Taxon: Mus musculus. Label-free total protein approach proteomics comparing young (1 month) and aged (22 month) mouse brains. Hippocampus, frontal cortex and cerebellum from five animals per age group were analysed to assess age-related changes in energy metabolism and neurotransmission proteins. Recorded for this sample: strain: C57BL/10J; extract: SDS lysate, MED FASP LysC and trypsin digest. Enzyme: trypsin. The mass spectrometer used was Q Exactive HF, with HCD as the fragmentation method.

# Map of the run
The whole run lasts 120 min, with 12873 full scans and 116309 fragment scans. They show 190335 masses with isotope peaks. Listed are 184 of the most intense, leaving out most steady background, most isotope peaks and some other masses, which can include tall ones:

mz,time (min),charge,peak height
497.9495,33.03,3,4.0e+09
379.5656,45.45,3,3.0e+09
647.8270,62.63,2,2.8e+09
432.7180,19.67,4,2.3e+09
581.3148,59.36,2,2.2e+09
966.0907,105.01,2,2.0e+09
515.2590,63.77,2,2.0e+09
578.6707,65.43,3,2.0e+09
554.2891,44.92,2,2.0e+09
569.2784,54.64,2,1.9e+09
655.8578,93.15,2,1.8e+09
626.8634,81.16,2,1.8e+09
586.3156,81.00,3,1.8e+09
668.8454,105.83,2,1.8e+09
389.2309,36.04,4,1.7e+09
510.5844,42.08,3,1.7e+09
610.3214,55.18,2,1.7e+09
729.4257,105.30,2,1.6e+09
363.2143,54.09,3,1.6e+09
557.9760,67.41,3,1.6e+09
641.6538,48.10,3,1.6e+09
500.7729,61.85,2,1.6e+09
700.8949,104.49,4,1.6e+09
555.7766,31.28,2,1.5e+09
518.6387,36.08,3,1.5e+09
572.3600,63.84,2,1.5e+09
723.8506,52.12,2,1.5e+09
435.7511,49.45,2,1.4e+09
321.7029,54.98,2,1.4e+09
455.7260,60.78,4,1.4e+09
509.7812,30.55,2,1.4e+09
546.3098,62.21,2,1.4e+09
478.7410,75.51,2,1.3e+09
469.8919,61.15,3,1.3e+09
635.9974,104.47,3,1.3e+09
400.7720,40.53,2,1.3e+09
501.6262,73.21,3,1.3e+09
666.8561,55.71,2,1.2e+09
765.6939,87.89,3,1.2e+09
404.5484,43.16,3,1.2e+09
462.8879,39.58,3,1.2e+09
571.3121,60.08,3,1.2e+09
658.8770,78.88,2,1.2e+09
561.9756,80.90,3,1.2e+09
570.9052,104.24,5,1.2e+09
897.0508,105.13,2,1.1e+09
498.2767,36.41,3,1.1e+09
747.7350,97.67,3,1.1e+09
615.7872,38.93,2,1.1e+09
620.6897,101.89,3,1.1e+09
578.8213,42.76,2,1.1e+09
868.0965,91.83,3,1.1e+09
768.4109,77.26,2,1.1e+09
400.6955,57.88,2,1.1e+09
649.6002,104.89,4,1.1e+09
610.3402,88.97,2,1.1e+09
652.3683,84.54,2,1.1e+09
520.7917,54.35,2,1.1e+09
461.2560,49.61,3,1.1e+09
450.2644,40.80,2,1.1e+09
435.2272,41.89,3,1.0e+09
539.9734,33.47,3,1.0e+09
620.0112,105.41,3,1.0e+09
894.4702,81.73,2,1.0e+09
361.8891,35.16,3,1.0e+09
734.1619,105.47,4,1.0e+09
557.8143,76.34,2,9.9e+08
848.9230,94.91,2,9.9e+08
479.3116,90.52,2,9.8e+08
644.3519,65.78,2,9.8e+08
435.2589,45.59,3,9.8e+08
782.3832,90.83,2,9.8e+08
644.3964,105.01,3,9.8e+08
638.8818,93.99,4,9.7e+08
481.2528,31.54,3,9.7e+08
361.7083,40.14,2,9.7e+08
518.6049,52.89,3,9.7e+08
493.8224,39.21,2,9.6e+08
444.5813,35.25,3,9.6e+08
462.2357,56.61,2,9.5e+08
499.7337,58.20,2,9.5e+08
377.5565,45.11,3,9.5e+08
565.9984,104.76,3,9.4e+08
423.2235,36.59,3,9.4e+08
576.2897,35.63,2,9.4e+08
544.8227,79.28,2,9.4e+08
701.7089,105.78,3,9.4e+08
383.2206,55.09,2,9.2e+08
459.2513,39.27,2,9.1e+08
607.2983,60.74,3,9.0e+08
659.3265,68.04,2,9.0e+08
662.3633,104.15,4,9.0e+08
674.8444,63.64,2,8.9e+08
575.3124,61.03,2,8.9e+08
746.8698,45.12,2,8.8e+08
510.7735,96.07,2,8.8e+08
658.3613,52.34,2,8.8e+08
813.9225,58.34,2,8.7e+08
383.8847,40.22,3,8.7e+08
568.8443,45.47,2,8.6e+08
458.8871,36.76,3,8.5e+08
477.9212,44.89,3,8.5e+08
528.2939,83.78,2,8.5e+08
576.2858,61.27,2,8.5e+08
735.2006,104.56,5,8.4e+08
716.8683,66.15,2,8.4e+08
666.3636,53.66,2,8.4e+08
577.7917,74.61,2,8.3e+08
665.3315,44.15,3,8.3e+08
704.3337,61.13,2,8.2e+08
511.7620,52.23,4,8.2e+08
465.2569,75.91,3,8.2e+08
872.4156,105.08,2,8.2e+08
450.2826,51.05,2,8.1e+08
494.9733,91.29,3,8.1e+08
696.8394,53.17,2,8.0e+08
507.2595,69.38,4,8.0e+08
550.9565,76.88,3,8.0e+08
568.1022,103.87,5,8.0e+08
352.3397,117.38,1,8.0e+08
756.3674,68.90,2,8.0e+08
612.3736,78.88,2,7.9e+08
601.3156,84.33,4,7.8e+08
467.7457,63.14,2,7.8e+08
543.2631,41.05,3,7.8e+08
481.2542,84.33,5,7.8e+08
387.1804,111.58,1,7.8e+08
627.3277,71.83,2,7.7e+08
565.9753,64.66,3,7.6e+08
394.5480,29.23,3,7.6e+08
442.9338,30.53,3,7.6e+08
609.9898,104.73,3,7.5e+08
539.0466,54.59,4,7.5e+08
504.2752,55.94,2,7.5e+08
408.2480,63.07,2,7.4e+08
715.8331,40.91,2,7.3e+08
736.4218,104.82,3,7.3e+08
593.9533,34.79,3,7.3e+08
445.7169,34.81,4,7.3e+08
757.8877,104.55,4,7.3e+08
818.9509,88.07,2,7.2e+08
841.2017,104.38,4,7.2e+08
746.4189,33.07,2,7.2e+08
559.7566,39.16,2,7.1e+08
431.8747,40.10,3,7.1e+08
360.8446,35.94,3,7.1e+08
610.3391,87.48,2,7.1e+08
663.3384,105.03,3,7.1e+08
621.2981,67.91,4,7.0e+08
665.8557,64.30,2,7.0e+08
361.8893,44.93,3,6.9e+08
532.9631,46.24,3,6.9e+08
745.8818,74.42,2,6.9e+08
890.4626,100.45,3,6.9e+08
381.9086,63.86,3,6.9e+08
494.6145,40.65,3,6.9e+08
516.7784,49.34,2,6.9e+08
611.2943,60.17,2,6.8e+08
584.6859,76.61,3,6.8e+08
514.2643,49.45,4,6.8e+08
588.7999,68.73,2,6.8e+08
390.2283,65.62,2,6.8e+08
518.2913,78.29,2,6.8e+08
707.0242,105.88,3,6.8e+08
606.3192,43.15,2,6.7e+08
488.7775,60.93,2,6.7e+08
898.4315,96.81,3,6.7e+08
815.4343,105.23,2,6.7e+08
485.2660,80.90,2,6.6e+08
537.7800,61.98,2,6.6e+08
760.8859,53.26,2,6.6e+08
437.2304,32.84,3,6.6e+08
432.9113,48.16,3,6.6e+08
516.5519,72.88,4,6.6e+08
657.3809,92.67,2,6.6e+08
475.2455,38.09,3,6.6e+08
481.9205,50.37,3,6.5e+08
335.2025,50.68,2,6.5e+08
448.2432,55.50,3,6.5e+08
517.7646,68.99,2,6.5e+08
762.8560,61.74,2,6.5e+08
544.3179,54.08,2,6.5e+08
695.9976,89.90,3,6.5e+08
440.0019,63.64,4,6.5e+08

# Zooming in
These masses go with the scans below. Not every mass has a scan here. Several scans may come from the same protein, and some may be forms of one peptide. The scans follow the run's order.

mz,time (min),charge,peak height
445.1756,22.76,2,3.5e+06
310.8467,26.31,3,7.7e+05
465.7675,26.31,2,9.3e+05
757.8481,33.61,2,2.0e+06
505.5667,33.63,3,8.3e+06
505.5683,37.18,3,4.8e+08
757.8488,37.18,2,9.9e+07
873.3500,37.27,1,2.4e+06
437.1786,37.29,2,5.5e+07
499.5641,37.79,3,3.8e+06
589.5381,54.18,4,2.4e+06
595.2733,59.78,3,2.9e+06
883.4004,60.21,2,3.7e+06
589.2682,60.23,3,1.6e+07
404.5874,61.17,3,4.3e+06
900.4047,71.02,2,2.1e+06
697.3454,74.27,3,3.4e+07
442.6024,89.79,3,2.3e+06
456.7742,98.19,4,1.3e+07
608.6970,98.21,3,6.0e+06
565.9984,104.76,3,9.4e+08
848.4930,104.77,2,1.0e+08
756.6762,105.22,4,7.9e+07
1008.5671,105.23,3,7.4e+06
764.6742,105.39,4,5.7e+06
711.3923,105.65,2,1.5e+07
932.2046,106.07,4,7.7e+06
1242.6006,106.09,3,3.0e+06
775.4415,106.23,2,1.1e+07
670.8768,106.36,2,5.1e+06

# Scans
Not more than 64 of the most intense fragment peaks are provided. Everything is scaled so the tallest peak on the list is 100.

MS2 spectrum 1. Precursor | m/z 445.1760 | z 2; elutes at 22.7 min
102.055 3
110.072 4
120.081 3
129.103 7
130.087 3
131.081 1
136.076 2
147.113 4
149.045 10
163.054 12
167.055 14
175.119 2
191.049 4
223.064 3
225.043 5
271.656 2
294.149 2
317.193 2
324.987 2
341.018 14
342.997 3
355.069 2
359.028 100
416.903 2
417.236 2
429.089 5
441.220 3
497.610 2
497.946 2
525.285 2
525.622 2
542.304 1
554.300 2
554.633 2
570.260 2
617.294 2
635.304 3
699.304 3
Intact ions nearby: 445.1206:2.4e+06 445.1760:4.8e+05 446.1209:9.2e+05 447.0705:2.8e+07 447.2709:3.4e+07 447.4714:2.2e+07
Candidate sequences:
* SCEEFM(+15.99)K	0.99
Ions assigned:
147.113 → y1+ +K
294.149 → y2+ +M(+15.99)
441.220 → y3+ +F
570.260 → y4+ +E
699.304 → y5+ +E
191.049 → b2+ +SC
129.103 → y1-H2O+
130.087 → y1-NH3+
635.304 → y5-CH4SO+
163.054 → a2+
102.055 → E immonium
120.081 → F immonium

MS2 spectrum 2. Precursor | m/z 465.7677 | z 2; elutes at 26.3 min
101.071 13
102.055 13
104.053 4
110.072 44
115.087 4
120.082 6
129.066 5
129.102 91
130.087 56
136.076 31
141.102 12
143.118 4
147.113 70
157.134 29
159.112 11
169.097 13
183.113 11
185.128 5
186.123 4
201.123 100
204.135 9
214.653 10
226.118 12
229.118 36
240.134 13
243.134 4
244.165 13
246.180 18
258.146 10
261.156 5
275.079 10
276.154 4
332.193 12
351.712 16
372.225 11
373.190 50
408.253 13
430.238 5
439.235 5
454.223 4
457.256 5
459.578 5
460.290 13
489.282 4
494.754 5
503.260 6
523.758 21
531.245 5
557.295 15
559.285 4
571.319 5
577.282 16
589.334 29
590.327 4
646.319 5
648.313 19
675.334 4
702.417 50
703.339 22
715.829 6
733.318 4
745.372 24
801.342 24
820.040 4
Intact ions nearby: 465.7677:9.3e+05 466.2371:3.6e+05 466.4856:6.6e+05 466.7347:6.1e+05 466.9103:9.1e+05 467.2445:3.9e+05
Candidate sequences:
* DLLEKANK	0.99
Ions assigned:
147.113 → y1+ +K
261.156 → y2+ +N
332.193 → y3+ +A
460.290 → y4+ +K
589.334 → y5+ +E
702.417 → y6+ +L
351.712 → y6++
408.253 → y7++ +L
229.118 → b2+ +DL
129.102 → y1-H2O+
130.087 → y1-NH3+
571.319 → y5-H2O+
201.123 → a2+
457.256 → parent-NH3++
102.055 → E immonium

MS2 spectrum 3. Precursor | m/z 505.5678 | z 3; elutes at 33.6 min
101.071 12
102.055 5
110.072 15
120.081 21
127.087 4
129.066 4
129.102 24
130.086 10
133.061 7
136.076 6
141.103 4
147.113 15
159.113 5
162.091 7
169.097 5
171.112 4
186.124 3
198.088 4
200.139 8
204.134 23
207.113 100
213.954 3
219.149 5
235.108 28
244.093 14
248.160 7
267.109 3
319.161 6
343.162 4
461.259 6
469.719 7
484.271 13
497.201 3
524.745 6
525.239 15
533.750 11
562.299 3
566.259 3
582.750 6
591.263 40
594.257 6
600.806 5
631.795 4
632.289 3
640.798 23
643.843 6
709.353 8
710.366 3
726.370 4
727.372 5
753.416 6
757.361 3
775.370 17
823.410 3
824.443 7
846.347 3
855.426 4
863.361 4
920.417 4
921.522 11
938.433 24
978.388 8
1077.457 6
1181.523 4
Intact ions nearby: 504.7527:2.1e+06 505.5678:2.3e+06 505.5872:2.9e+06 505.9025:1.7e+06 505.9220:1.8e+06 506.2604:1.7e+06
Candidate sequences:
* SFVDQYGQRDDGK	0.99
Ions assigned:
147.113 → y1+ +K
204.134 → y2+ +G
319.161 → y3+ +D
775.370 → y7+
938.433 → y8+ +Y
469.719 → y8++
533.750 → y9++ +Q
1181.523 → y10+ +D
591.263 → y10++
640.798 → y11++ +V
235.108 → b2+ +SF
129.102 → y1-H2O+
130.086 → y1-NH3+
186.124 → y2-H2O+
757.361 → y7-H2O+
920.417 → y8-H2O+
524.745 → y9-H2O++
525.239 → y9-NH3++
582.750 → y10-NH3++
631.795 → y11-H2O++
632.289 → y11-NH3++
207.113 → a2+
244.093 → int. DQ
343.162 → int. VDQ
101.071 → Q immonium
120.081 → F immonium
136.076 → Y immonium

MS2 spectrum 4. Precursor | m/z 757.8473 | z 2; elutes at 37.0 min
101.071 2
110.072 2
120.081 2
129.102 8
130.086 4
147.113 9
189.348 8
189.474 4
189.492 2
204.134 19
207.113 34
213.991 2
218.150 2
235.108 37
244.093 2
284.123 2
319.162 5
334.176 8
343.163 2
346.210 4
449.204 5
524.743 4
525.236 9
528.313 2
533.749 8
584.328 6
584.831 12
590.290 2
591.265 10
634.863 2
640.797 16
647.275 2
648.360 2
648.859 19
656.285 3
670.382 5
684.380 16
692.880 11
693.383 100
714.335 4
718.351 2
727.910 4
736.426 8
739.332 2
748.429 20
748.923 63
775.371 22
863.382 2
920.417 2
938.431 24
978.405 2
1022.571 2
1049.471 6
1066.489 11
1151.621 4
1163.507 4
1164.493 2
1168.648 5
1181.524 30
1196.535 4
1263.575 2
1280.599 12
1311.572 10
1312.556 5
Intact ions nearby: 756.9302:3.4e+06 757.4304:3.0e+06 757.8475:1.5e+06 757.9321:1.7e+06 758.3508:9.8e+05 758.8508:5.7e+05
The same neutral mass as scan 3, at another charge, but 3 min later. Recurring here: scan 3's y2+, y3+, y7+, y8+, y9++, y10+, y10++ and y11++.
Candidate sequences:
* SFVDQYGQRDDGK	0.99
Ions assigned:
147.113 → y1+ +K
204.134 → y2+ +G
319.162 → y3+ +D
590.290 → y5+ +RD
718.351 → y6+ +Q
775.371 → y7+ +G
938.431 → y8+ +Y
1066.489 → y9+ +Q
533.749 → y9++
1181.524 → y10+ +D
591.265 → y10++
1280.599 → y11+ +V
640.797 → y11++
714.335 → y12++ +F
235.108 → b2+ +SF
334.176 → b3+ +V
449.204 → b4+ +D
1196.535 → b10+
1311.572 → b11+ +D
656.285 → b11++
129.102 → y1-H2O+
130.086 → y1-NH3+
920.417 → y8-H2O+
1049.471 → y9-NH3+
524.743 → y9-H2O++
525.236 → y9-NH3++
1163.507 → y10-H2O+
1164.493 → y10-NH3+
1263.575 → y11-NH3+
647.275 → b11-H2O++
207.113 → a2+
244.093 → int. DQ
343.163 → int. VDQ
101.071 → Q immonium
120.081 → F immonium

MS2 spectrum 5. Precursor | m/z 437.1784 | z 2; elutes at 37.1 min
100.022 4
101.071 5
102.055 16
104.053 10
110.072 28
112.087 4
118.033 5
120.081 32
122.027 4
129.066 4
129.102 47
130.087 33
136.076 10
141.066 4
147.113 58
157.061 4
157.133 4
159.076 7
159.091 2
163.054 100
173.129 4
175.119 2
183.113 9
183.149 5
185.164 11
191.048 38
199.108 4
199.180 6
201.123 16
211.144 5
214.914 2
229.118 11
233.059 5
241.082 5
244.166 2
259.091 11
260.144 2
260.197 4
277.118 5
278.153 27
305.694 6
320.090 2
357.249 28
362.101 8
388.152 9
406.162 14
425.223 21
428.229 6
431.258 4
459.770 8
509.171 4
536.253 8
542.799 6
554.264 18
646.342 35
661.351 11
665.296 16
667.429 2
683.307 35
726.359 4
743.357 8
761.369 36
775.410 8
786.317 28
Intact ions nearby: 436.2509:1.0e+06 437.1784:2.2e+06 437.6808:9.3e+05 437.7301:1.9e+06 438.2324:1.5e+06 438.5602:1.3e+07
Relative to scan 1, this peptide measures about 16.00 Da lighter. The peaks in common include that scan's b2+ and y1+. Shifted by that mass: that scan's y2+ to 278.153, y3+ to 425.223, y4+ to 554.264, y5+ to 683.307.
Candidate sequences:
* SCEEFMK	0.99
Ions assigned:
147.113 → y1+ +K
278.153 → y2+ +M
425.223 → y3+ +F
554.264 → y4+ +E
683.307 → y5+ +E
786.317 → y6+ +C
191.048 → b2+ +SC
320.090 → b3+ +E
129.102 → y1-H2O+
130.087 → y1-NH3+
260.144 → y2-H2O+
536.253 → y4-H2O+
665.296 → y5-H2O+
163.054 → a2+
233.059 → int. CE
241.082 → int. EE-H2O
259.091 → int. EE
277.118 → int. EF
362.101 → int. CEE
388.152 → int. EEF-H2O
406.162 → int. EEF
509.171 → int. CEEF
102.055 → E immonium
104.053 → M immonium
120.081 → F immonium

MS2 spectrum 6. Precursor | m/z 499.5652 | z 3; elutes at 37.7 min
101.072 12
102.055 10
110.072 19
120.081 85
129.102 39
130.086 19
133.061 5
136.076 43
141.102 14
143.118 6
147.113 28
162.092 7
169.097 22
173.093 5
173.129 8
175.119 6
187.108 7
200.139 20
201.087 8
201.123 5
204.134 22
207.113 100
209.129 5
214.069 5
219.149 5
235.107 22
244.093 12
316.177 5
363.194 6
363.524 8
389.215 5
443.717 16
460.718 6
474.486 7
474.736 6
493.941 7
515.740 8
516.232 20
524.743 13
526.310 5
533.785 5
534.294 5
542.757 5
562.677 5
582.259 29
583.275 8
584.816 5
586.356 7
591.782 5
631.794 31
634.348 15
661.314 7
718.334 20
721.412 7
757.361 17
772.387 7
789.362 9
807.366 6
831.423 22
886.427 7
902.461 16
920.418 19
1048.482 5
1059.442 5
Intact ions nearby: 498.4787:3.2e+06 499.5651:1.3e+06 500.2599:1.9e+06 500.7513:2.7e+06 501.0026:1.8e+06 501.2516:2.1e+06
Candidate sequences:
* SFVDQYGQRD(-18.01)DGK	0.45
* SFVDQYGQRDD(-18.01)GK	0.40
Ions assigned, assuming the first:
147.113 → y1+ +K
204.134 → y2+ +G
757.361 → y7+
920.418 → y8+ +Y
460.718 → y8++
1048.482 → y9+ +Q
524.743 → y9++
582.259 → y10++ +D
631.794 → y11++ +V
235.107 → b2+ +SF
129.102 → y1-H2O+
130.086 → y1-NH3+
187.108 → y2-NH3+
515.740 → y9-H2O++
516.232 → y9-NH3++
207.113 → a2+
244.093 → int. DQ
101.072 → Q immonium
120.081 → F immonium
136.076 → Y immonium

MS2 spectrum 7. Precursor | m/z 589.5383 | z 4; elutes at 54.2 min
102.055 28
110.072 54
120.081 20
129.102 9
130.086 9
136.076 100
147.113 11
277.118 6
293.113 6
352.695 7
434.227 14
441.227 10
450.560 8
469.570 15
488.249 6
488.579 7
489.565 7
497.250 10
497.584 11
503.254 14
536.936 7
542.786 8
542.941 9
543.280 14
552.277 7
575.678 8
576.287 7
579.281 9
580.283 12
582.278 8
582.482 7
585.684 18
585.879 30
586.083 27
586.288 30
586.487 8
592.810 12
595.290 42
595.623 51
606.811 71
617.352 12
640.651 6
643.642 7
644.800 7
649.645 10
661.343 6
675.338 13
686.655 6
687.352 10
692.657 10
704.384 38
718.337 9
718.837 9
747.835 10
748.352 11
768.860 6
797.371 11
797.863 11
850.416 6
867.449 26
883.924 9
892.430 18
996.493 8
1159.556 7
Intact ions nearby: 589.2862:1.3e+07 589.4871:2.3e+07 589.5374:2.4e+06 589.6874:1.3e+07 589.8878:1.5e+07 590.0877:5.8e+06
Candidate sequences:
* TWRKYDTDHSGFIETEELK	0.60
Ions assigned:
147.113 → y1+ +K
850.416 → b6+
747.835 → b12++
129.102 → y1-H2O+
130.086 → y1-NH3+
102.055 → E immonium
110.072 → H immonium
120.081 → F immonium
136.076 → Y immonium

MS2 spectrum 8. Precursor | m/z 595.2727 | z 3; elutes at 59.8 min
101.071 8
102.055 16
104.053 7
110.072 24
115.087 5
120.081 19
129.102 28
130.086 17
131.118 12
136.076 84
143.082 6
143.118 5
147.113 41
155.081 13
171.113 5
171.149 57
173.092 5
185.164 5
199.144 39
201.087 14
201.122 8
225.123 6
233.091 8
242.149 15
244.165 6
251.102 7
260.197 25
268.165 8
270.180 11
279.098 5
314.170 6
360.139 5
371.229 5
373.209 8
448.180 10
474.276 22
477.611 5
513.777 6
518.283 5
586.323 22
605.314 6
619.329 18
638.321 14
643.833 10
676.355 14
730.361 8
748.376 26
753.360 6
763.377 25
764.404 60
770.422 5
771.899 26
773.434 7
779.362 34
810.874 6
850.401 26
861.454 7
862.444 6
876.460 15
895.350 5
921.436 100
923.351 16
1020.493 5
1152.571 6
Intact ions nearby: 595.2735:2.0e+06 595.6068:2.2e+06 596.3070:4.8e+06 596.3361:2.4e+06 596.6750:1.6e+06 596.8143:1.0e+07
Candidate sequences:
* YDTDHSGFIETEELK	0.99
Ions assigned:
147.113 → y1+ +K
260.197 → y2+ +L
518.283 → y4+ +EE
619.329 → y5+ +T
748.376 → y6+ +E
861.454 → y7+ +I
1152.571 → y10+ +SGF
753.360 → y13++ +TDH
810.874 → y14++ +D
279.098 → b2+ +YD
360.139 → b6++
923.351 → b8+ +GF
129.102 → y1-H2O+
130.086 → y1-NH3+
371.229 → y3-H2O+
730.361 → y6-H2O+
251.102 → a2+
102.055 → E immonium
110.072 → H immonium
120.081 → F immonium
136.076 → Y immonium

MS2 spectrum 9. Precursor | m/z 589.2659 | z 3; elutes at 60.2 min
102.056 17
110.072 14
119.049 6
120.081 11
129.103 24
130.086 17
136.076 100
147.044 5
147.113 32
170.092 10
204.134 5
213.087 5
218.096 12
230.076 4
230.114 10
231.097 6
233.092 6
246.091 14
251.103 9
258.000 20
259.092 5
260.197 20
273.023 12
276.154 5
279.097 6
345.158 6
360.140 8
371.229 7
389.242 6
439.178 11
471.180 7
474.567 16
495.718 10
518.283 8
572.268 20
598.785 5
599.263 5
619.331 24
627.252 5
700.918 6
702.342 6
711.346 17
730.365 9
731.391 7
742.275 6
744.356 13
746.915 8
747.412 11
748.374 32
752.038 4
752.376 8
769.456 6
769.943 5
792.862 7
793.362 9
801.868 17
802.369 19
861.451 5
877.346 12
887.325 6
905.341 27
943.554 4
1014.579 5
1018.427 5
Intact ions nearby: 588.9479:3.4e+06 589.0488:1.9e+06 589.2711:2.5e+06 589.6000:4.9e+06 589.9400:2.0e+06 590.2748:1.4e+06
Candidate sequences:
* YDTD(-18.01)HSGFIETEELK	0.45
* YDT(-18.01)DHSGFIETEELK	0.25
* YDTDHS(-18.01)GFIETEELK	0.15
Ions assigned, assuming the first:
147.113 → y1+ +K
260.197 → y2+ +L
389.242 → y3+ +E
518.283 → y4+ +E
619.331 → y5+ +T
748.374 → y6+ +E
861.451 → y7+ +I
744.356 → y13++
801.868 → y14++ +D
279.097 → b2+ +YD
905.341 → b8+
1018.427 → b9+ +I
129.103 → y1-H2O+
130.086 → y1-NH3+
371.229 → y3-H2O+
730.365 → y6-H2O+
792.862 → y14-H2O++
793.362 → y14-NH3++
887.325 → b8-H2O+
251.103 → a2+
877.346 → a8+
213.087 → int. ET-H2O
231.097 → int. ET
259.092 → int. EE
360.140 → int. ETE
102.056 → E immonium
110.072 → H immonium
120.081 → F immonium
136.076 → Y immonium
802.369 → y14++ iso1

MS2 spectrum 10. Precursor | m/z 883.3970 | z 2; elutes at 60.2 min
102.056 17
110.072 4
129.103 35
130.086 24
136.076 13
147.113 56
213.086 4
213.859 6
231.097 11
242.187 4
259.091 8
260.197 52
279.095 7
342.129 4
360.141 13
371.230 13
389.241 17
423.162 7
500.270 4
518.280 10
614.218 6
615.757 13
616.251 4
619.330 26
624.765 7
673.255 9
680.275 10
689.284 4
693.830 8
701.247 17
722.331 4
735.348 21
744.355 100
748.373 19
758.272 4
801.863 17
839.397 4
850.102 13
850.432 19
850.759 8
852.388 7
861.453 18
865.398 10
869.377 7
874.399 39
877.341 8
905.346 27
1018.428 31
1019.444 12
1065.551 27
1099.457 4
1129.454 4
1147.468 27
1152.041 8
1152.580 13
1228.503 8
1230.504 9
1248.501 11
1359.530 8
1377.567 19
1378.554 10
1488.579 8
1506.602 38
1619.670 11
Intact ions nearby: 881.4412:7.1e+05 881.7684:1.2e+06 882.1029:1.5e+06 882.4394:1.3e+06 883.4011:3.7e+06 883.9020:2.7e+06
Compared with scan 8, the neutral mass is about 18.02 Da lighter. The peaks in common include scan 8's b2+, y1+, y2+, y4+, y5+, y6+, y7+ and y10+. Shifted by that mass, divided by the ion's charge: scan 8's b8+ to 905.346, y13++ to 744.355, y14++ to 801.863.
Candidate sequences:
* YDTD(-18.01)HSGFIETEELK	0.85
Ions assigned:
147.113 → y1+ +K
260.197 → y2+ +L
389.241 → y3+ +E
518.280 → y4+ +E
619.330 → y5+ +T
748.373 → y6+ +E
861.453 → y7+ +I
1065.551 → y9+ +GF
1152.580 → y10+ +S
693.830 → y12++ +D(-18.01)H
744.355 → y13++ +T
801.863 → y14++ +D
279.095 → b2+ +YD
614.218 → b5+ +TD(-18.01)H
701.247 → b6+ +S
758.272 → b7+ +G
905.346 → b8+ +F
1018.428 → b9+ +I
1147.468 → b10+ +E
1248.501 → b11+ +T
624.765 → b11++
1377.567 → b12+ +E
689.284 → b12++
1506.602 → b13+ +E
1619.670 → b14+ +L
129.103 → y1-H2O+
130.086 → y1-NH3+
242.187 → y2-H2O+
371.230 → y3-H2O+
500.270 → y4-H2O+
735.348 → y13-H2O++
1129.454 → b10-H2O+
1230.504 → b11-H2O+
615.757 → b11-H2O++
1359.530 → b12-H2O+
680.275 → b12-H2O++
1488.579 → b13-H2O+
673.255 → a6+
874.399 → parent-H2O++
213.086 → int. ET-H2O
231.097 → int. ET
259.091 → int. EE
342.129 → int. ETE-H2O
360.141 → int. ETE
423.162 → int. TD(-18.01)HS
102.056 → E immonium
110.072 → H immonium
136.076 → Y immonium

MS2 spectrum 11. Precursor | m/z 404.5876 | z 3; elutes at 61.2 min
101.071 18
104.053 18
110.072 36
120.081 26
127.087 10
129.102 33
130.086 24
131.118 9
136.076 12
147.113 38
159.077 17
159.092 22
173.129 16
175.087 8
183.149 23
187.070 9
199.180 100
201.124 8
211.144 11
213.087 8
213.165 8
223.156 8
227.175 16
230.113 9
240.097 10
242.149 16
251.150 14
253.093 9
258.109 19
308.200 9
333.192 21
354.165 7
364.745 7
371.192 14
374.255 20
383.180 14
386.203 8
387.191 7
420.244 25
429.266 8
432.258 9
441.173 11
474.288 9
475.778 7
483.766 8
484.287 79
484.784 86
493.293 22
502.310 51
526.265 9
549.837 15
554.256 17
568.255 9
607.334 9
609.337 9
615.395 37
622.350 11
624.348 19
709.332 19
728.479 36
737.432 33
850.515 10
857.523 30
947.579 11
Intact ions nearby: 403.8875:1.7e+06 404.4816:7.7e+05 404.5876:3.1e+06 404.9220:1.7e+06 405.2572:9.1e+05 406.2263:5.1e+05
Candidate sequences:
* LIQELLQARK	0.99
Ions assigned:
147.113 → y1+ +K
374.255 → y3+ +AR
502.310 → y4+ +Q
615.395 → y5+ +L
308.200 → y5++
728.479 → y6+ +L
364.745 → y6++
857.523 → y7+ +E
429.266 → y7++
493.293 → y8++ +Q
549.837 → y9++ +I
227.175 → b2+ +LI
129.102 → y1-H2O+
130.086 → y1-NH3+
484.287 → y8-H2O++
484.784 → y8-NH3++
199.180 → a2+
230.113 → int. QE-CO
240.097 → int. QE-H2O
242.149 → int. IQ
258.109 → int. QE
371.192 → int. IQE
101.071 → Q immonium

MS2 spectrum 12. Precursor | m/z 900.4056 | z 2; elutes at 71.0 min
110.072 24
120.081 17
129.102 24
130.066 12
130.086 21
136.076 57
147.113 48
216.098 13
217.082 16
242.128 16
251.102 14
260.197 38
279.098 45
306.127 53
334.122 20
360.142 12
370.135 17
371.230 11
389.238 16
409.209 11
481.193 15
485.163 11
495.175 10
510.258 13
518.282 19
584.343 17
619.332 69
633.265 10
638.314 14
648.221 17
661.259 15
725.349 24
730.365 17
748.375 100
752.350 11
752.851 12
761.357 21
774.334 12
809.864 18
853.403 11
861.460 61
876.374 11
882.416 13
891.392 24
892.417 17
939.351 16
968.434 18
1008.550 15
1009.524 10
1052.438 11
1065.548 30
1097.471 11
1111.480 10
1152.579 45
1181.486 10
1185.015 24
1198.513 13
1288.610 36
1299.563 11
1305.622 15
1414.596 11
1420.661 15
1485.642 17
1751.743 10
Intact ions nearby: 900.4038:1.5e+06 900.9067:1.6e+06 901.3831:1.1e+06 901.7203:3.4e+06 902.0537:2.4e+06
Compared with scan 8, this peptide measures about 16.00 Da heavier. The peaks in common include scan 8's b2+, y1+, y2+, y4+, y5+, y6+, y7+ and y10+. Moved by the same mass, divided by the ion's charge: scan 8's b8+ to 939.351, y13++ to 761.357.
Candidate sequences:
* YDTDH(+15.99)SGFIETEELK	0.90
Ions assigned:
147.113 → y1+ +K
260.197 → y2+ +L
389.238 → y3+ +E
518.282 → y4+ +E
619.332 → y5+ +T
748.375 → y6+ +E
861.460 → y7+ +I
1065.548 → y9+ +GF
1152.579 → y10+ +S
1305.622 → y11+ +H(+15.99)
1420.661 → y12+ +D
761.357 → y13++ +T
279.098 → b2+ +YD
495.175 → b4+ +TD
648.221 → b5+ +H(+15.99)
939.351 → b8+ +SGF
1052.438 → b9+ +I
1181.486 → b10+ +E
129.102 → y1-H2O+
130.086 → y1-NH3+
371.230 → y3-H2O+
730.365 → y6-H2O+
1288.610 → y11-NH3+
752.350 → y13-H2O++
752.851 → y13-NH3++
809.864 → y14-H2O++
251.102 → a2+
891.392 → parent-H2O++
217.082 → int. DT
360.142 → int. ETE
370.135 → int. TDH(+15.99)
485.163 → int. DTDH(+15.99)
110.072 → H immonium
120.081 → F immonium
136.076 → Y immonium

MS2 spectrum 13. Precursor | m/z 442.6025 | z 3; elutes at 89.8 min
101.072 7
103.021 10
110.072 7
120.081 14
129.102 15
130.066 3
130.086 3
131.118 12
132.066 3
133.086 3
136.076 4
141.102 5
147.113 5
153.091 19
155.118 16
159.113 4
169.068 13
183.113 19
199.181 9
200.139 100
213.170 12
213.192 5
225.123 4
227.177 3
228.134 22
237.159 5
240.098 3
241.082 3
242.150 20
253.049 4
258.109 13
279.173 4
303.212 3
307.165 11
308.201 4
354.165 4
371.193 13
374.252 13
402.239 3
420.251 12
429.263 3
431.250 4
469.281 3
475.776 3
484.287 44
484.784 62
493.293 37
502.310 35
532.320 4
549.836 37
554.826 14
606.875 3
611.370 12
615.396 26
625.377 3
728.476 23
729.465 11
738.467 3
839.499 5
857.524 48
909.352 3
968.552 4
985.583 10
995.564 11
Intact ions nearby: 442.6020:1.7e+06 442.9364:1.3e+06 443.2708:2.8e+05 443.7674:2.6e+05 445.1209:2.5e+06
Relative to scan 11, this peptide measures about 114.04 Da heavier. Shared peaks include that scan's y4+, y5+, y5++, y6+, y7+, y7++, y8++ and y9++.
Candidate sequences:
* NLIQELLQARK	0.99
Ions assigned:
147.113 → y1+ +K
303.212 → y2+ +R
374.252 → y3+ +A
502.310 → y4+ +Q
615.396 → y5+ +L
308.201 → y5++
728.476 → y6+ +L
857.524 → y7+ +E
429.263 → y7++
985.583 → y8+ +Q
493.293 → y8++
549.836 → y9++ +I
228.134 → b2+ +NL
469.281 → b4+ +IQ
129.102 → y1-H2O+
130.086 → y1-NH3+
968.552 → y8-NH3+
484.287 → y8-H2O++
484.784 → y8-NH3++
200.139 → a2+
199.181 → int. LI-CO
227.177 → int. LI
240.098 → int. QE-H2O
242.150 → int. IQ
258.109 → int. QE
371.193 → int. IQE
101.072 → Q immonium

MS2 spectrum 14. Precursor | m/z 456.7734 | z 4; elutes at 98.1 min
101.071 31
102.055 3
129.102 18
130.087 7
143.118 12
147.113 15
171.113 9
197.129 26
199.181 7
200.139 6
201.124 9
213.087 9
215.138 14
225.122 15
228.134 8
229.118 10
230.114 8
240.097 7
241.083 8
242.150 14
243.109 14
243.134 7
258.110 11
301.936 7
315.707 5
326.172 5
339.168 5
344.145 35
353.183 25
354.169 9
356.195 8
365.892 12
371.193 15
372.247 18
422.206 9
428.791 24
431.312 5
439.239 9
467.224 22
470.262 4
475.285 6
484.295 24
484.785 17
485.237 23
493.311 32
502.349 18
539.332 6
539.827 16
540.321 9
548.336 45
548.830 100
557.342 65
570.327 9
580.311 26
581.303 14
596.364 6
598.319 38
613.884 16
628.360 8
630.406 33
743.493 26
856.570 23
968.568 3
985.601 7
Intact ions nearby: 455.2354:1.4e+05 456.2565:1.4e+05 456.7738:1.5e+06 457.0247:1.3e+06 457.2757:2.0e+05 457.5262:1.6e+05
Candidate sequences:
* ELQNLIQELLQARKK	0.99
Ions assigned:
147.113 → y1+ +K
431.312 → y3+ +RK
502.349 → y4+ +A
630.406 → y5+ +Q
315.707 → y5++
743.493 → y6+ +L
372.247 → y6++
856.570 → y7+ +L
428.791 → y7++
985.601 → y8+ +E
493.311 → y8++
557.342 → y9++ +Q
613.884 → y10++ +I
243.134 → b2+ +EL
371.193 → b3+ +Q
485.237 → b4+ +N
598.319 → b5+ +L
129.102 → y1-H2O+
130.087 → y1-NH3+
548.336 → y9-H2O++
548.830 → y9-NH3++
225.122 → b2-H2O+
353.183 → b3-H2O+
354.169 → b3-NH3+
467.224 → b4-H2O+
580.311 → b5-H2O+
581.303 → b5-NH3+
102.055 → a1+
215.138 → a2+
570.327 → a5+
200.139 → int. NL-CO
228.134 → int. NL
230.114 → int. QE-CO
240.097 → int. QE-H2O
242.150 → int. LQ
243.109 → int. QN
258.110 → int. QE
356.195 → int. LQN
101.071 → Q immonium

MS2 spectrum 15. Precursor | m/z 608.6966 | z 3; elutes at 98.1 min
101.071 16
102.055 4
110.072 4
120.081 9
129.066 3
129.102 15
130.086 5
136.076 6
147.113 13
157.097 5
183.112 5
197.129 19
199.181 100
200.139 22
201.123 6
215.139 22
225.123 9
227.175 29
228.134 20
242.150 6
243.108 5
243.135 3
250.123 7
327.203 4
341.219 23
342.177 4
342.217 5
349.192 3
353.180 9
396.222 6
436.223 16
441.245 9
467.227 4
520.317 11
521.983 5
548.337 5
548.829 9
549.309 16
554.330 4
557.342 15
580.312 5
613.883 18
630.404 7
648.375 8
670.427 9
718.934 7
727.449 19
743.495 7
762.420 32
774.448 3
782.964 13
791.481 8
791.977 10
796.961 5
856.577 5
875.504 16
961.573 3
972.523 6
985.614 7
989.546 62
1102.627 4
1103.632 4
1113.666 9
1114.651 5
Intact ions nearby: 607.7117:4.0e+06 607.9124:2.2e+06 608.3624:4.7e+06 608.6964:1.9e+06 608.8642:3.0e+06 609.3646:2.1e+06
The same neutral mass as scan 14, in a different charge state and at about the same time. Recurring here: scan 14's b2+, y1+, y5+, y6+, y7+, y8+, y9++ and y10++.
Candidate sequences:
* ELQNLIQELLQARKK	0.99
Ions assigned:
147.113 → y1+ +K
630.404 → y5+
743.495 → y6+ +L
856.577 → y7+ +L
985.614 → y8+ +E
1113.666 → y9+ +Q
557.342 → y9++
613.883 → y10++ +I
670.427 → y11++ +L
727.449 → y12++ +N
791.481 → y13++ +Q
243.135 → b2+ +EL
129.102 → y1-H2O+
130.086 → y1-NH3+
548.337 → y9-H2O++
548.829 → y9-NH3++
718.934 → y12-NH3++
782.964 → y13-NH3++
225.123 → b2-H2O+
353.180 → b3-H2O+
467.227 → b4-H2O+
580.312 → b5-H2O+
102.055 → a1+
215.139 → a2+
101.071 → Q immonium
791.977 → y13++ iso1
Apparently also in the isolation window: LININVLSVCK (2+, m/z 608.36): b2+ 227.175, y2+ 250.123, b3+ 341.219, y3+ 349.192, y4+ 436.223, y5+ 549.309, y6+ 648.375, y7+ 762.420, y8+ 875.504, y9+ 989.546, y10+ 1102.627

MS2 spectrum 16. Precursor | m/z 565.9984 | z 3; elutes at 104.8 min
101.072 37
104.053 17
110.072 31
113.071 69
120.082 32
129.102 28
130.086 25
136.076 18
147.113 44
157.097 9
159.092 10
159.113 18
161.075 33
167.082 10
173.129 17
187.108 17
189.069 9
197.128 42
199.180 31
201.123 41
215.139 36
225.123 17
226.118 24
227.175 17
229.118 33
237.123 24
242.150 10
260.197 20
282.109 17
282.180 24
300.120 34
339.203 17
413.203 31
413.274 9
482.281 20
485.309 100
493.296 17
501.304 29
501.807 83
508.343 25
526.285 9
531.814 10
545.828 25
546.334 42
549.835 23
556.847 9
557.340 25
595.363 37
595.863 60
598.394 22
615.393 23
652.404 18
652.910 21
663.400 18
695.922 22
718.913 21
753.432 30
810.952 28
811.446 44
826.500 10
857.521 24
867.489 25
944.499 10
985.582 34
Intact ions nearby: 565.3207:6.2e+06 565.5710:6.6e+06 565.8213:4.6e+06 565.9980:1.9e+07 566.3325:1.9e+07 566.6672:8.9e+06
Compared with scan 14, the neutral mass is about 128.09 Da lighter. Shared peaks include that scan's y1+. Shifted by that mass, divided by the ion's charge: scan 14's y6+ to 615.393 (y5+ here), y8+ to 857.521 (y7+ here), y9++ to 493.296 (y8++ here), y10++ to 549.835 (y9++ here).
Candidate sequences:
* ELQNLIQELLQARK	0.90
Ions assigned:
147.113 → y1+ +K
615.393 → y5+
857.521 → y7+ +EL
985.582 → y8+ +Q
493.296 → y8++
549.835 → y9++ +I
663.400 → y11++ +NL
129.102 → y1-H2O+
130.086 → y1-NH3+
718.913 → y12-NH3++
225.123 → b2-H2O+
215.139 → a2+
101.072 → Q immonium

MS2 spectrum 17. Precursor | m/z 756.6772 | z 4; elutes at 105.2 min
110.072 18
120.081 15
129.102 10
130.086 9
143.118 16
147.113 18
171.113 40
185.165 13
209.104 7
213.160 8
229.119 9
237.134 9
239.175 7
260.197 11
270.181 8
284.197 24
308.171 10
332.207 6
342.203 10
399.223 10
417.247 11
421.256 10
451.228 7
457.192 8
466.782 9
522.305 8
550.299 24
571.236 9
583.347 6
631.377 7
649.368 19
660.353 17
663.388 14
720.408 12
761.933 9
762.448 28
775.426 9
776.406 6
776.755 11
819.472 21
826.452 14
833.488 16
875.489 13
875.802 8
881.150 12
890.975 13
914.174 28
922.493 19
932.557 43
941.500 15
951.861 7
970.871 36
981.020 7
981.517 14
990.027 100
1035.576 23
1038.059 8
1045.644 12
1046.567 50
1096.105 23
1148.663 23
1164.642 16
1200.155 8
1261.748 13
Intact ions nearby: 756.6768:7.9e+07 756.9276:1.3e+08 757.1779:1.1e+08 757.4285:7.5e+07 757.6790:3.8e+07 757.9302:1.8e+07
Candidate sequences:
* IGIVELAHVLPTEENFLLLFRCQQLK	0.99
Ions assigned:
147.113 → y1+ +K
260.197 → y2+ +L
775.426 → y6+
922.493 → y7+ +F
308.171 → y7+++
1035.576 → y8+ +L
1148.663 → y9+ +L
1261.748 → y10+ +L
631.377 → y10++
421.256 → y10+++
761.933 → y12++ +NF
826.452 → y13++ +E
890.975 → y14++ +E
941.500 → y15++ +T
990.027 → y16++ +P
660.353 → y16+++
1046.567 → y17++ +L
1096.105 → y18++ +V
1164.642 → y19++ +H
776.755 → y19+++
1200.155 → y20++ +A
881.150 → y22+++ +EL
914.174 → y23+++ +V
951.861 → y24+++ +I
970.871 → y25+++ +G
171.113 → b2+ +IG
284.197 → b3+ +I
833.488 → b8+
417.247 → b8++
932.557 → b9+ +V
466.782 → b9++
1045.644 → b10+ +L
129.102 → y1-H2O+
130.086 → y1-NH3+
981.020 → y16-H2O++
981.517 → y16-NH3++
1038.059 → y17-NH3++
143.118 → a2+
185.165 → int. IV-CO
209.104 → int. AH
213.160 → int. IV
229.119 → int. VE
237.134 → int. HV
270.181 → int. GIV
342.203 → int. IVE
399.223 → int. GIVE
451.228 → int. ELAH
457.192 → int. PTEE
571.236 → int. PTEEN
110.072 → H immonium
120.081 → F immonium

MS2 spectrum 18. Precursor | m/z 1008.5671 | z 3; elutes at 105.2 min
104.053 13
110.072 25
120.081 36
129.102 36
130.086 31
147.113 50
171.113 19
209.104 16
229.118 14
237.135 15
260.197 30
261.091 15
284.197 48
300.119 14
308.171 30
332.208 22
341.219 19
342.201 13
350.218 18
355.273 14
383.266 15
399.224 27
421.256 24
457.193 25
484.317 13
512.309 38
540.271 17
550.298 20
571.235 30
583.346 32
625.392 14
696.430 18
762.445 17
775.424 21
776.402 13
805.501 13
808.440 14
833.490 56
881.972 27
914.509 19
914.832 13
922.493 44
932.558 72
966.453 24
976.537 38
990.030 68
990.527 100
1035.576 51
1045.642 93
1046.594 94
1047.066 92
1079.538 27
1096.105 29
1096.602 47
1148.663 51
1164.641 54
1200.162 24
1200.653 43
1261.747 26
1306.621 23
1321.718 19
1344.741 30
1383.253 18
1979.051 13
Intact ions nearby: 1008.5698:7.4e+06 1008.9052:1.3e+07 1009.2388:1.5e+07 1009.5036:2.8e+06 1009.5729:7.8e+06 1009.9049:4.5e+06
Same neutral mass as scan 17, at another charge and at about the same time. Shared peaks include scan 17's y7+, y8+, y9+, y10+, y16++, y18++, y19++ and y20++.
Candidate sequences:
* IGIVELAHVLPTEENFLLLFRCQQLK	0.99
Ions assigned:
147.113 → y1+ +K
260.197 → y2+ +L
775.424 → y6+
922.493 → y7+ +F
1035.576 → y8+ +L
1148.663 → y9+ +L
1261.747 → y10+ +L
1979.051 → y16+
990.030 → y16++
1096.105 → y18++ +VL
1164.641 → y19++ +H
1200.162 → y20++ +A
171.113 → b2+ +IG
284.197 → b3+ +I
383.266 → b4+ +V
512.309 → b5+ +E
625.392 → b6+ +L
696.430 → b7+ +A
833.490 → b8+ +H
932.558 → b9+ +V
1045.642 → b10+ +L
808.440 → b15++
881.972 → b16++ +F
129.102 → y1-H2O+
130.086 → y1-NH3+
355.273 → a4+
484.317 → a5+
209.104 → int. AH
229.118 → int. VE
237.135 → int. HV
308.171 → int. AHV
342.201 → int. IVE
350.218 → int. HVL
399.224 → int. GIVE
421.256 → int. LAHV
457.193 → int. PTEE
571.235 → int. PTEEN
110.072 → H immonium
120.081 → F immonium
990.527 → y16++ iso1
1096.602 → y18++ iso1
1200.653 → y20++ iso1

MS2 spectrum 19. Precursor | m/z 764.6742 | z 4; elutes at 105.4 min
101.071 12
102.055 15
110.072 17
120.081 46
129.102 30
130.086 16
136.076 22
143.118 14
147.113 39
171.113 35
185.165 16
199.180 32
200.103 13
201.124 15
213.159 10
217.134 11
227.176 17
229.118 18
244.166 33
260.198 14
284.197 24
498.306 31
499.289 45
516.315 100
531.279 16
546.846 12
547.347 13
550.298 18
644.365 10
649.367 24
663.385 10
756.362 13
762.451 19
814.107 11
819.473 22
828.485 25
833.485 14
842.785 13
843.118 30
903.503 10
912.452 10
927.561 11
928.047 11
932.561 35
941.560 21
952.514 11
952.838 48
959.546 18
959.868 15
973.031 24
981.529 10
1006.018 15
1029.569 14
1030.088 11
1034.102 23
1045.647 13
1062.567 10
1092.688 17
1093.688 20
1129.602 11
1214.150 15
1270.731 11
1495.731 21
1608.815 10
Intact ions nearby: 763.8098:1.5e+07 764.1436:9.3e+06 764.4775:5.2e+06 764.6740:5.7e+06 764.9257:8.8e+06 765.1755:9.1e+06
Candidate sequences:
* IGIVELAHVLPTEENFLLLFRC(+31.99)QQLK	0.30
Ions assigned:
147.113 → y1+ +K
260.198 → y2+ +L
516.315 → y4+ +QQ
1006.018 → y16++
1062.567 → y17++ +L
981.529 → y25+++
171.113 → b2+ +IG
284.197 → b3+ +I
833.485 → b8+
932.561 → b9+ +V
1045.647 → b10+ +L
129.102 → y1-H2O+
130.086 → y1-NH3+
498.306 → y4-H2O+
499.289 → y4-NH3+
143.118 → a2+
101.071 → Q immonium
102.055 → E immonium
110.072 → H immonium
120.081 → F immonium

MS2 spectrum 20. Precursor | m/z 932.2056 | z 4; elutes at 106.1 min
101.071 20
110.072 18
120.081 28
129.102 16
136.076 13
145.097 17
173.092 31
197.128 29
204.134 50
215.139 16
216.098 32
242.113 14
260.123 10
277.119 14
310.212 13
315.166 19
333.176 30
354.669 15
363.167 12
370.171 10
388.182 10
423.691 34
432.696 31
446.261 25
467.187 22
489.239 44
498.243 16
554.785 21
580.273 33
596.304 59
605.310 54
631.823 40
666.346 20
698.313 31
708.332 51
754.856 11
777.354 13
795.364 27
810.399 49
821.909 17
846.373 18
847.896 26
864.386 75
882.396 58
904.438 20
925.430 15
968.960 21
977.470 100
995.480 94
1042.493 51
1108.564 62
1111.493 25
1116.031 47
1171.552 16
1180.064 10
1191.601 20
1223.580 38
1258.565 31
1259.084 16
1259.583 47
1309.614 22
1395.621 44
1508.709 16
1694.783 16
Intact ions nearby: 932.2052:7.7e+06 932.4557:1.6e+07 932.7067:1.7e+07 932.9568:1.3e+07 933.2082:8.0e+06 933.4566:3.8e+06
Candidate sequences:
* (+42.01)-AESHLQSSLITASQFFEIWLHFDADGSGYLEGK	0.99
Ions assigned:
204.134 → y2+ +GK
333.176 → y3+ +E
446.261 → y4+ +L
666.346 → y6+ +GY
810.399 → y8+ +GS
925.430 → y9+ +D
1111.493 → y11+ +DA
1258.565 → y12+ +F
1395.621 → y13+ +H
698.313 → y13++
1508.709 → y14+ +L
754.856 → y14++
1694.783 → y15+ +W
847.896 → y15++
904.438 → y16++ +I
968.960 → y17++ +E
1042.493 → y18++ +F
1116.031 → y19++ +F
1180.064 → y20++ +Q
1223.580 → y21++ +S
1259.084 → y22++ +A
1309.614 → y23++ +T
467.187 → b4+
580.273 → b5+ +L
708.332 → b6+ +Q
354.669 → b6++
795.364 → b7+ +S
882.396 → b8+ +S
995.480 → b9+ +L
498.243 → b9++
1108.564 → b10+ +I
554.785 → b10++
605.310 → b11++ +T
821.909 → b15++
129.102 → y1-H2O+
315.166 → y3-H2O+
1171.552 → y20-NH3++
777.354 → b7-H2O+
864.386 → b8-H2O+
432.696 → b8-H2O++
977.470 → b9-H2O+
489.239 → b9-H2O++
1191.601 → b11-H2O+
596.304 → b11-H2O++
631.823 → b12-H2O++
145.097 → int. TA-CO
173.092 → int. TA
197.128 → int. IT-H2O
215.139 → int. IT
216.098 → int. QS
242.113 → int. TAS-H2O
260.123 → int. TAS
277.119 → int. FE
363.167 → int. SQF
388.182 → int. TASQ
101.071 → Q immonium
110.072 → H immonium
120.081 → F immonium
136.076 → Y immonium
1259.583 → y22++ iso1

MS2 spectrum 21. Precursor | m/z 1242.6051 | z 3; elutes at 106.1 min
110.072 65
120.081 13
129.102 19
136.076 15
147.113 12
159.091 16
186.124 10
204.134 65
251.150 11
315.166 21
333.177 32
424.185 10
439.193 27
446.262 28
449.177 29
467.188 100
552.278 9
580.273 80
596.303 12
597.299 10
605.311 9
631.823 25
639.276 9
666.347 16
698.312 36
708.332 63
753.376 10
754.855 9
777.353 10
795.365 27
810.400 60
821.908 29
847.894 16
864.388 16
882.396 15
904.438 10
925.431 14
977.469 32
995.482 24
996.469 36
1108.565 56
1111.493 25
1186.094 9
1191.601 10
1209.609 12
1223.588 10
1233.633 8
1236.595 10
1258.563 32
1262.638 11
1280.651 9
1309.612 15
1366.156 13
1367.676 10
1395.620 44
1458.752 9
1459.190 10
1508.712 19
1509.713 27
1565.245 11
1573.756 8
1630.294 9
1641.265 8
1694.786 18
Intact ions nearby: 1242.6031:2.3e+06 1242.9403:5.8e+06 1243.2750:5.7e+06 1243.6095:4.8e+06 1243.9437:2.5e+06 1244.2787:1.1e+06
Same neutral mass as scan 20, at another charge and at about the same time. Recurring here: scan 20's y13+, y13++, y14+, y14++, y15+, y15++, y16++ and y23++.
Candidate sequences:
* (+42.01)-AESHLQSSLITASQFFEIWLHFDADGSGYLEGK	0.99
Ions assigned:
147.113 → y1+ +K
204.134 → y2+ +G
333.177 → y3+ +E
446.262 → y4+ +L
666.347 → y6+ +GY
753.376 → y7+ +S
810.400 → y8+ +G
925.431 → y9+ +D
996.469 → y10+ +A
1111.493 → y11+ +D
1258.563 → y12+ +F
1395.620 → y13+ +H
698.312 → y13++
1508.712 → y14+ +L
754.855 → y14++
1694.786 → y15+ +W
847.894 → y15++
904.438 → y16++ +I
1309.612 → y23++
1366.156 → y24++ +I
1573.756 → y28++
1630.294 → y29++ +L
467.188 → b4+
580.273 → b5+ +L
708.332 → b6+ +Q
795.365 → b7+ +S
882.396 → b8+ +S
995.482 → b9+ +L
1108.565 → b10+ +I
1209.609 → b11+ +T
605.311 → b11++
1280.651 → b12+ +A
1367.676 → b13+ +S
821.908 → b15++ +QF
129.102 → y1-H2O+
186.124 → y2-H2O+
315.166 → y3-H2O+
1565.245 → y28-NH3++
449.177 → b4-H2O+
777.353 → b7-H2O+
864.388 → b8-H2O+
977.469 → b9-H2O+
1191.601 → b11-H2O+
596.303 → b11-H2O++
1262.638 → b12-H2O+
631.823 → b12-H2O++
439.193 → a4+
552.278 → a5+
1236.595 → parent-H2O+++
251.150 → int. HL
424.185 → int. FFE
110.072 → H immonium
120.081 → F immonium
136.076 → Y immonium
159.091 → W immonium
1509.713 → y14+ iso1

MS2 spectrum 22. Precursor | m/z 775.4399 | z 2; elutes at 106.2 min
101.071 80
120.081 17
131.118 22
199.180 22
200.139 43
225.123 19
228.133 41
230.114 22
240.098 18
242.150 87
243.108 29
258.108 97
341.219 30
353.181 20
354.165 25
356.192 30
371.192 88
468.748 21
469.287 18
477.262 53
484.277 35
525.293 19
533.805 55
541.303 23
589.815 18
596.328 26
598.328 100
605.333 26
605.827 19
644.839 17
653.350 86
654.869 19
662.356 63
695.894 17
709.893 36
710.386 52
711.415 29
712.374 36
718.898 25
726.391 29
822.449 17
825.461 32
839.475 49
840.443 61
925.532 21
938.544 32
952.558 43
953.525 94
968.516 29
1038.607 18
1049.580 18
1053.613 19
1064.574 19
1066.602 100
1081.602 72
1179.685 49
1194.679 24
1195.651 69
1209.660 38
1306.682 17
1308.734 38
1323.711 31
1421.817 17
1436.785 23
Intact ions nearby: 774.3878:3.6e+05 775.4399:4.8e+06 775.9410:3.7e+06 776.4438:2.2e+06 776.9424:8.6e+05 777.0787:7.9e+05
Candidate sequences: not identified

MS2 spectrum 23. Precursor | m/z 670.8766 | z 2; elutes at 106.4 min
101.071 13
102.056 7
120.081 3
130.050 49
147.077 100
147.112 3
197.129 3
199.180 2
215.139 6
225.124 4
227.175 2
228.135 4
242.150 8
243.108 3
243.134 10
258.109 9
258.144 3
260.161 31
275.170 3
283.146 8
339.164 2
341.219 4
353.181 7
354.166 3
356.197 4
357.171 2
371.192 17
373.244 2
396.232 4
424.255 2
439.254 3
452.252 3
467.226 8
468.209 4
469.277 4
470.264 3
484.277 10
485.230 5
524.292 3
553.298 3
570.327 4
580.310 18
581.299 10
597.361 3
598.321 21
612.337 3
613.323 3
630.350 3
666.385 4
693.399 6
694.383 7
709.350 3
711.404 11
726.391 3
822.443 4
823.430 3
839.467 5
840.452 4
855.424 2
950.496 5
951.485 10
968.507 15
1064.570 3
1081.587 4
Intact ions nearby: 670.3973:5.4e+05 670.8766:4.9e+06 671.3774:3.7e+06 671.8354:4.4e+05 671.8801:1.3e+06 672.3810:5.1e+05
Relative to scan 14, the neutral mass is about 483.33 Da lighter. Recurring here: scan 14's b2+, b3+ and b5+. Moved by the same mass: that scan's y5+ to 147.077 (y1+ here), y6+ to 260.161 (y2+ here), y7+ to 373.244 (y3+ here).
Candidate sequences:
* ELQNLIQELLQ	0.99
Ions assigned:
147.077 → y1+ +Q
260.161 → y2+ +L
373.244 → y3+ +L
630.350 → y5+ +QE
243.134 → b2+ +EL
371.192 → b3+ +Q
598.321 → b5+ +NL
711.404 → b6+ +I
839.467 → b7+ +Q
968.507 → b8+ +E
1081.587 → b9+ +L
130.050 → y1-NH3+
242.150 → y2-H2O+
484.277 → y4-H2O+
612.337 → y5-H2O+
613.323 → y5-NH3+
225.124 → b2-H2O+
353.181 → b3-H2O+
354.166 → b3-NH3+
467.226 → b4-H2O+
468.209 → b4-NH3+
580.310 → b5-H2O+
581.299 → b5-NH3+
693.399 → b6-H2O+
694.383 → b6-NH3+
822.443 → b7-NH3+
950.496 → b8-H2O+
951.485 → b8-NH3+
1064.570 → b9-NH3+
102.056 → a1+
215.139 → a2+
570.327 → a5+
199.180 → int. LI-CO
227.175 → int. LI
228.135 → int. NL
243.108 → int. QN
258.109 → int. QE
341.219 → int. NLI
469.277 → int. LQNL
101.071 → Q immonium

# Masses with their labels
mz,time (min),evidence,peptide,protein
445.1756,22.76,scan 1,SCEEFM(+15.99)K,Calb1
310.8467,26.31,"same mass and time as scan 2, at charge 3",DLLEKANK,Calb1
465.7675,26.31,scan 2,DLLEKANK,Calb1
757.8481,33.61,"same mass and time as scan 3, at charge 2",SFVDQYGQRDDGK,Calb1
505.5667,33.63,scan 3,SFVDQYGQRDDGK,Calb1
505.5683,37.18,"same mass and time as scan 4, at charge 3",SFVDQYGQRDDGK,Calb1
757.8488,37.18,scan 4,SFVDQYGQRDDGK,Calb1
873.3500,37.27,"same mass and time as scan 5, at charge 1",SCEEFMK,Calb1
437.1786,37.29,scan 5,SCEEFMK,Calb1
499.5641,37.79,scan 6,SFVDQYGQRD(-18.01)DGK (site uncertain),Calb1
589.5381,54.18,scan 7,TWRKYDTDHSGFIETEELK (uncertain),"Calb1, if the peptide is right"
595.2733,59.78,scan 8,YDTDHSGFIETEELK,Calb1
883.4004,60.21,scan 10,YDTD(-18.01)HSGFIETEELK,Calb1
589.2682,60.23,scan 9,YDTD(-18.01)HSGFIETEELK (site uncertain),Calb1
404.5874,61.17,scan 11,LIQELLQARK,Calb1
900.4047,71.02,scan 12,YDTDH(+15.99)SGFIETEELK,Calb1
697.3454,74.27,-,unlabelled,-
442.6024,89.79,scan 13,NLIQELLQARK,Calb1
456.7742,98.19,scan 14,ELQNLIQELLQARKK,Calb1
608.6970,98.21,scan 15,ELQNLIQELLQARKK,Calb1
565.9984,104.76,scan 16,ELQNLIQELLQARK,Calb1
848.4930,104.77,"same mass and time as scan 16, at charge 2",ELQNLIQELLQARK,Calb1
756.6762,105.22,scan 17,IGIVELAHVLPTEENFLLLFRCQQLK,Calb1
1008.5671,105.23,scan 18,IGIVELAHVLPTEENFLLLFRCQQLK,Calb1
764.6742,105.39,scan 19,IGIVELAHVLPTEENFLLLFRC(+31.99)QQLK (only a guess),"Calb1, if the peptide is right"
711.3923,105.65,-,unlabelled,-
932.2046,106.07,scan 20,(+42.01)-AESHLQSSLITASQFFEIWLHFDADGSGYLEGK,Calb1
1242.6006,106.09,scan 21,(+42.01)-AESHLQSSLITASQFFEIWLHFDADGSGYLEGK,Calb1
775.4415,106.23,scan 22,unlabelled,-
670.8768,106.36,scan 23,ELQNLIQELLQ,Calb1

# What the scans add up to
- Scans 1, 2, 3, 4, 5, 6, 8, 9, 10, 11, 12, 13, 14, 15, 16, 17, 18, 20, 21 and 23: 11 peptides of Calbindin (Calb1, P12658). These scans cover residues 2-49, 60-105, 110-124 and 129-136 of its 261 residues. Scans 7 and 19 may belong here too.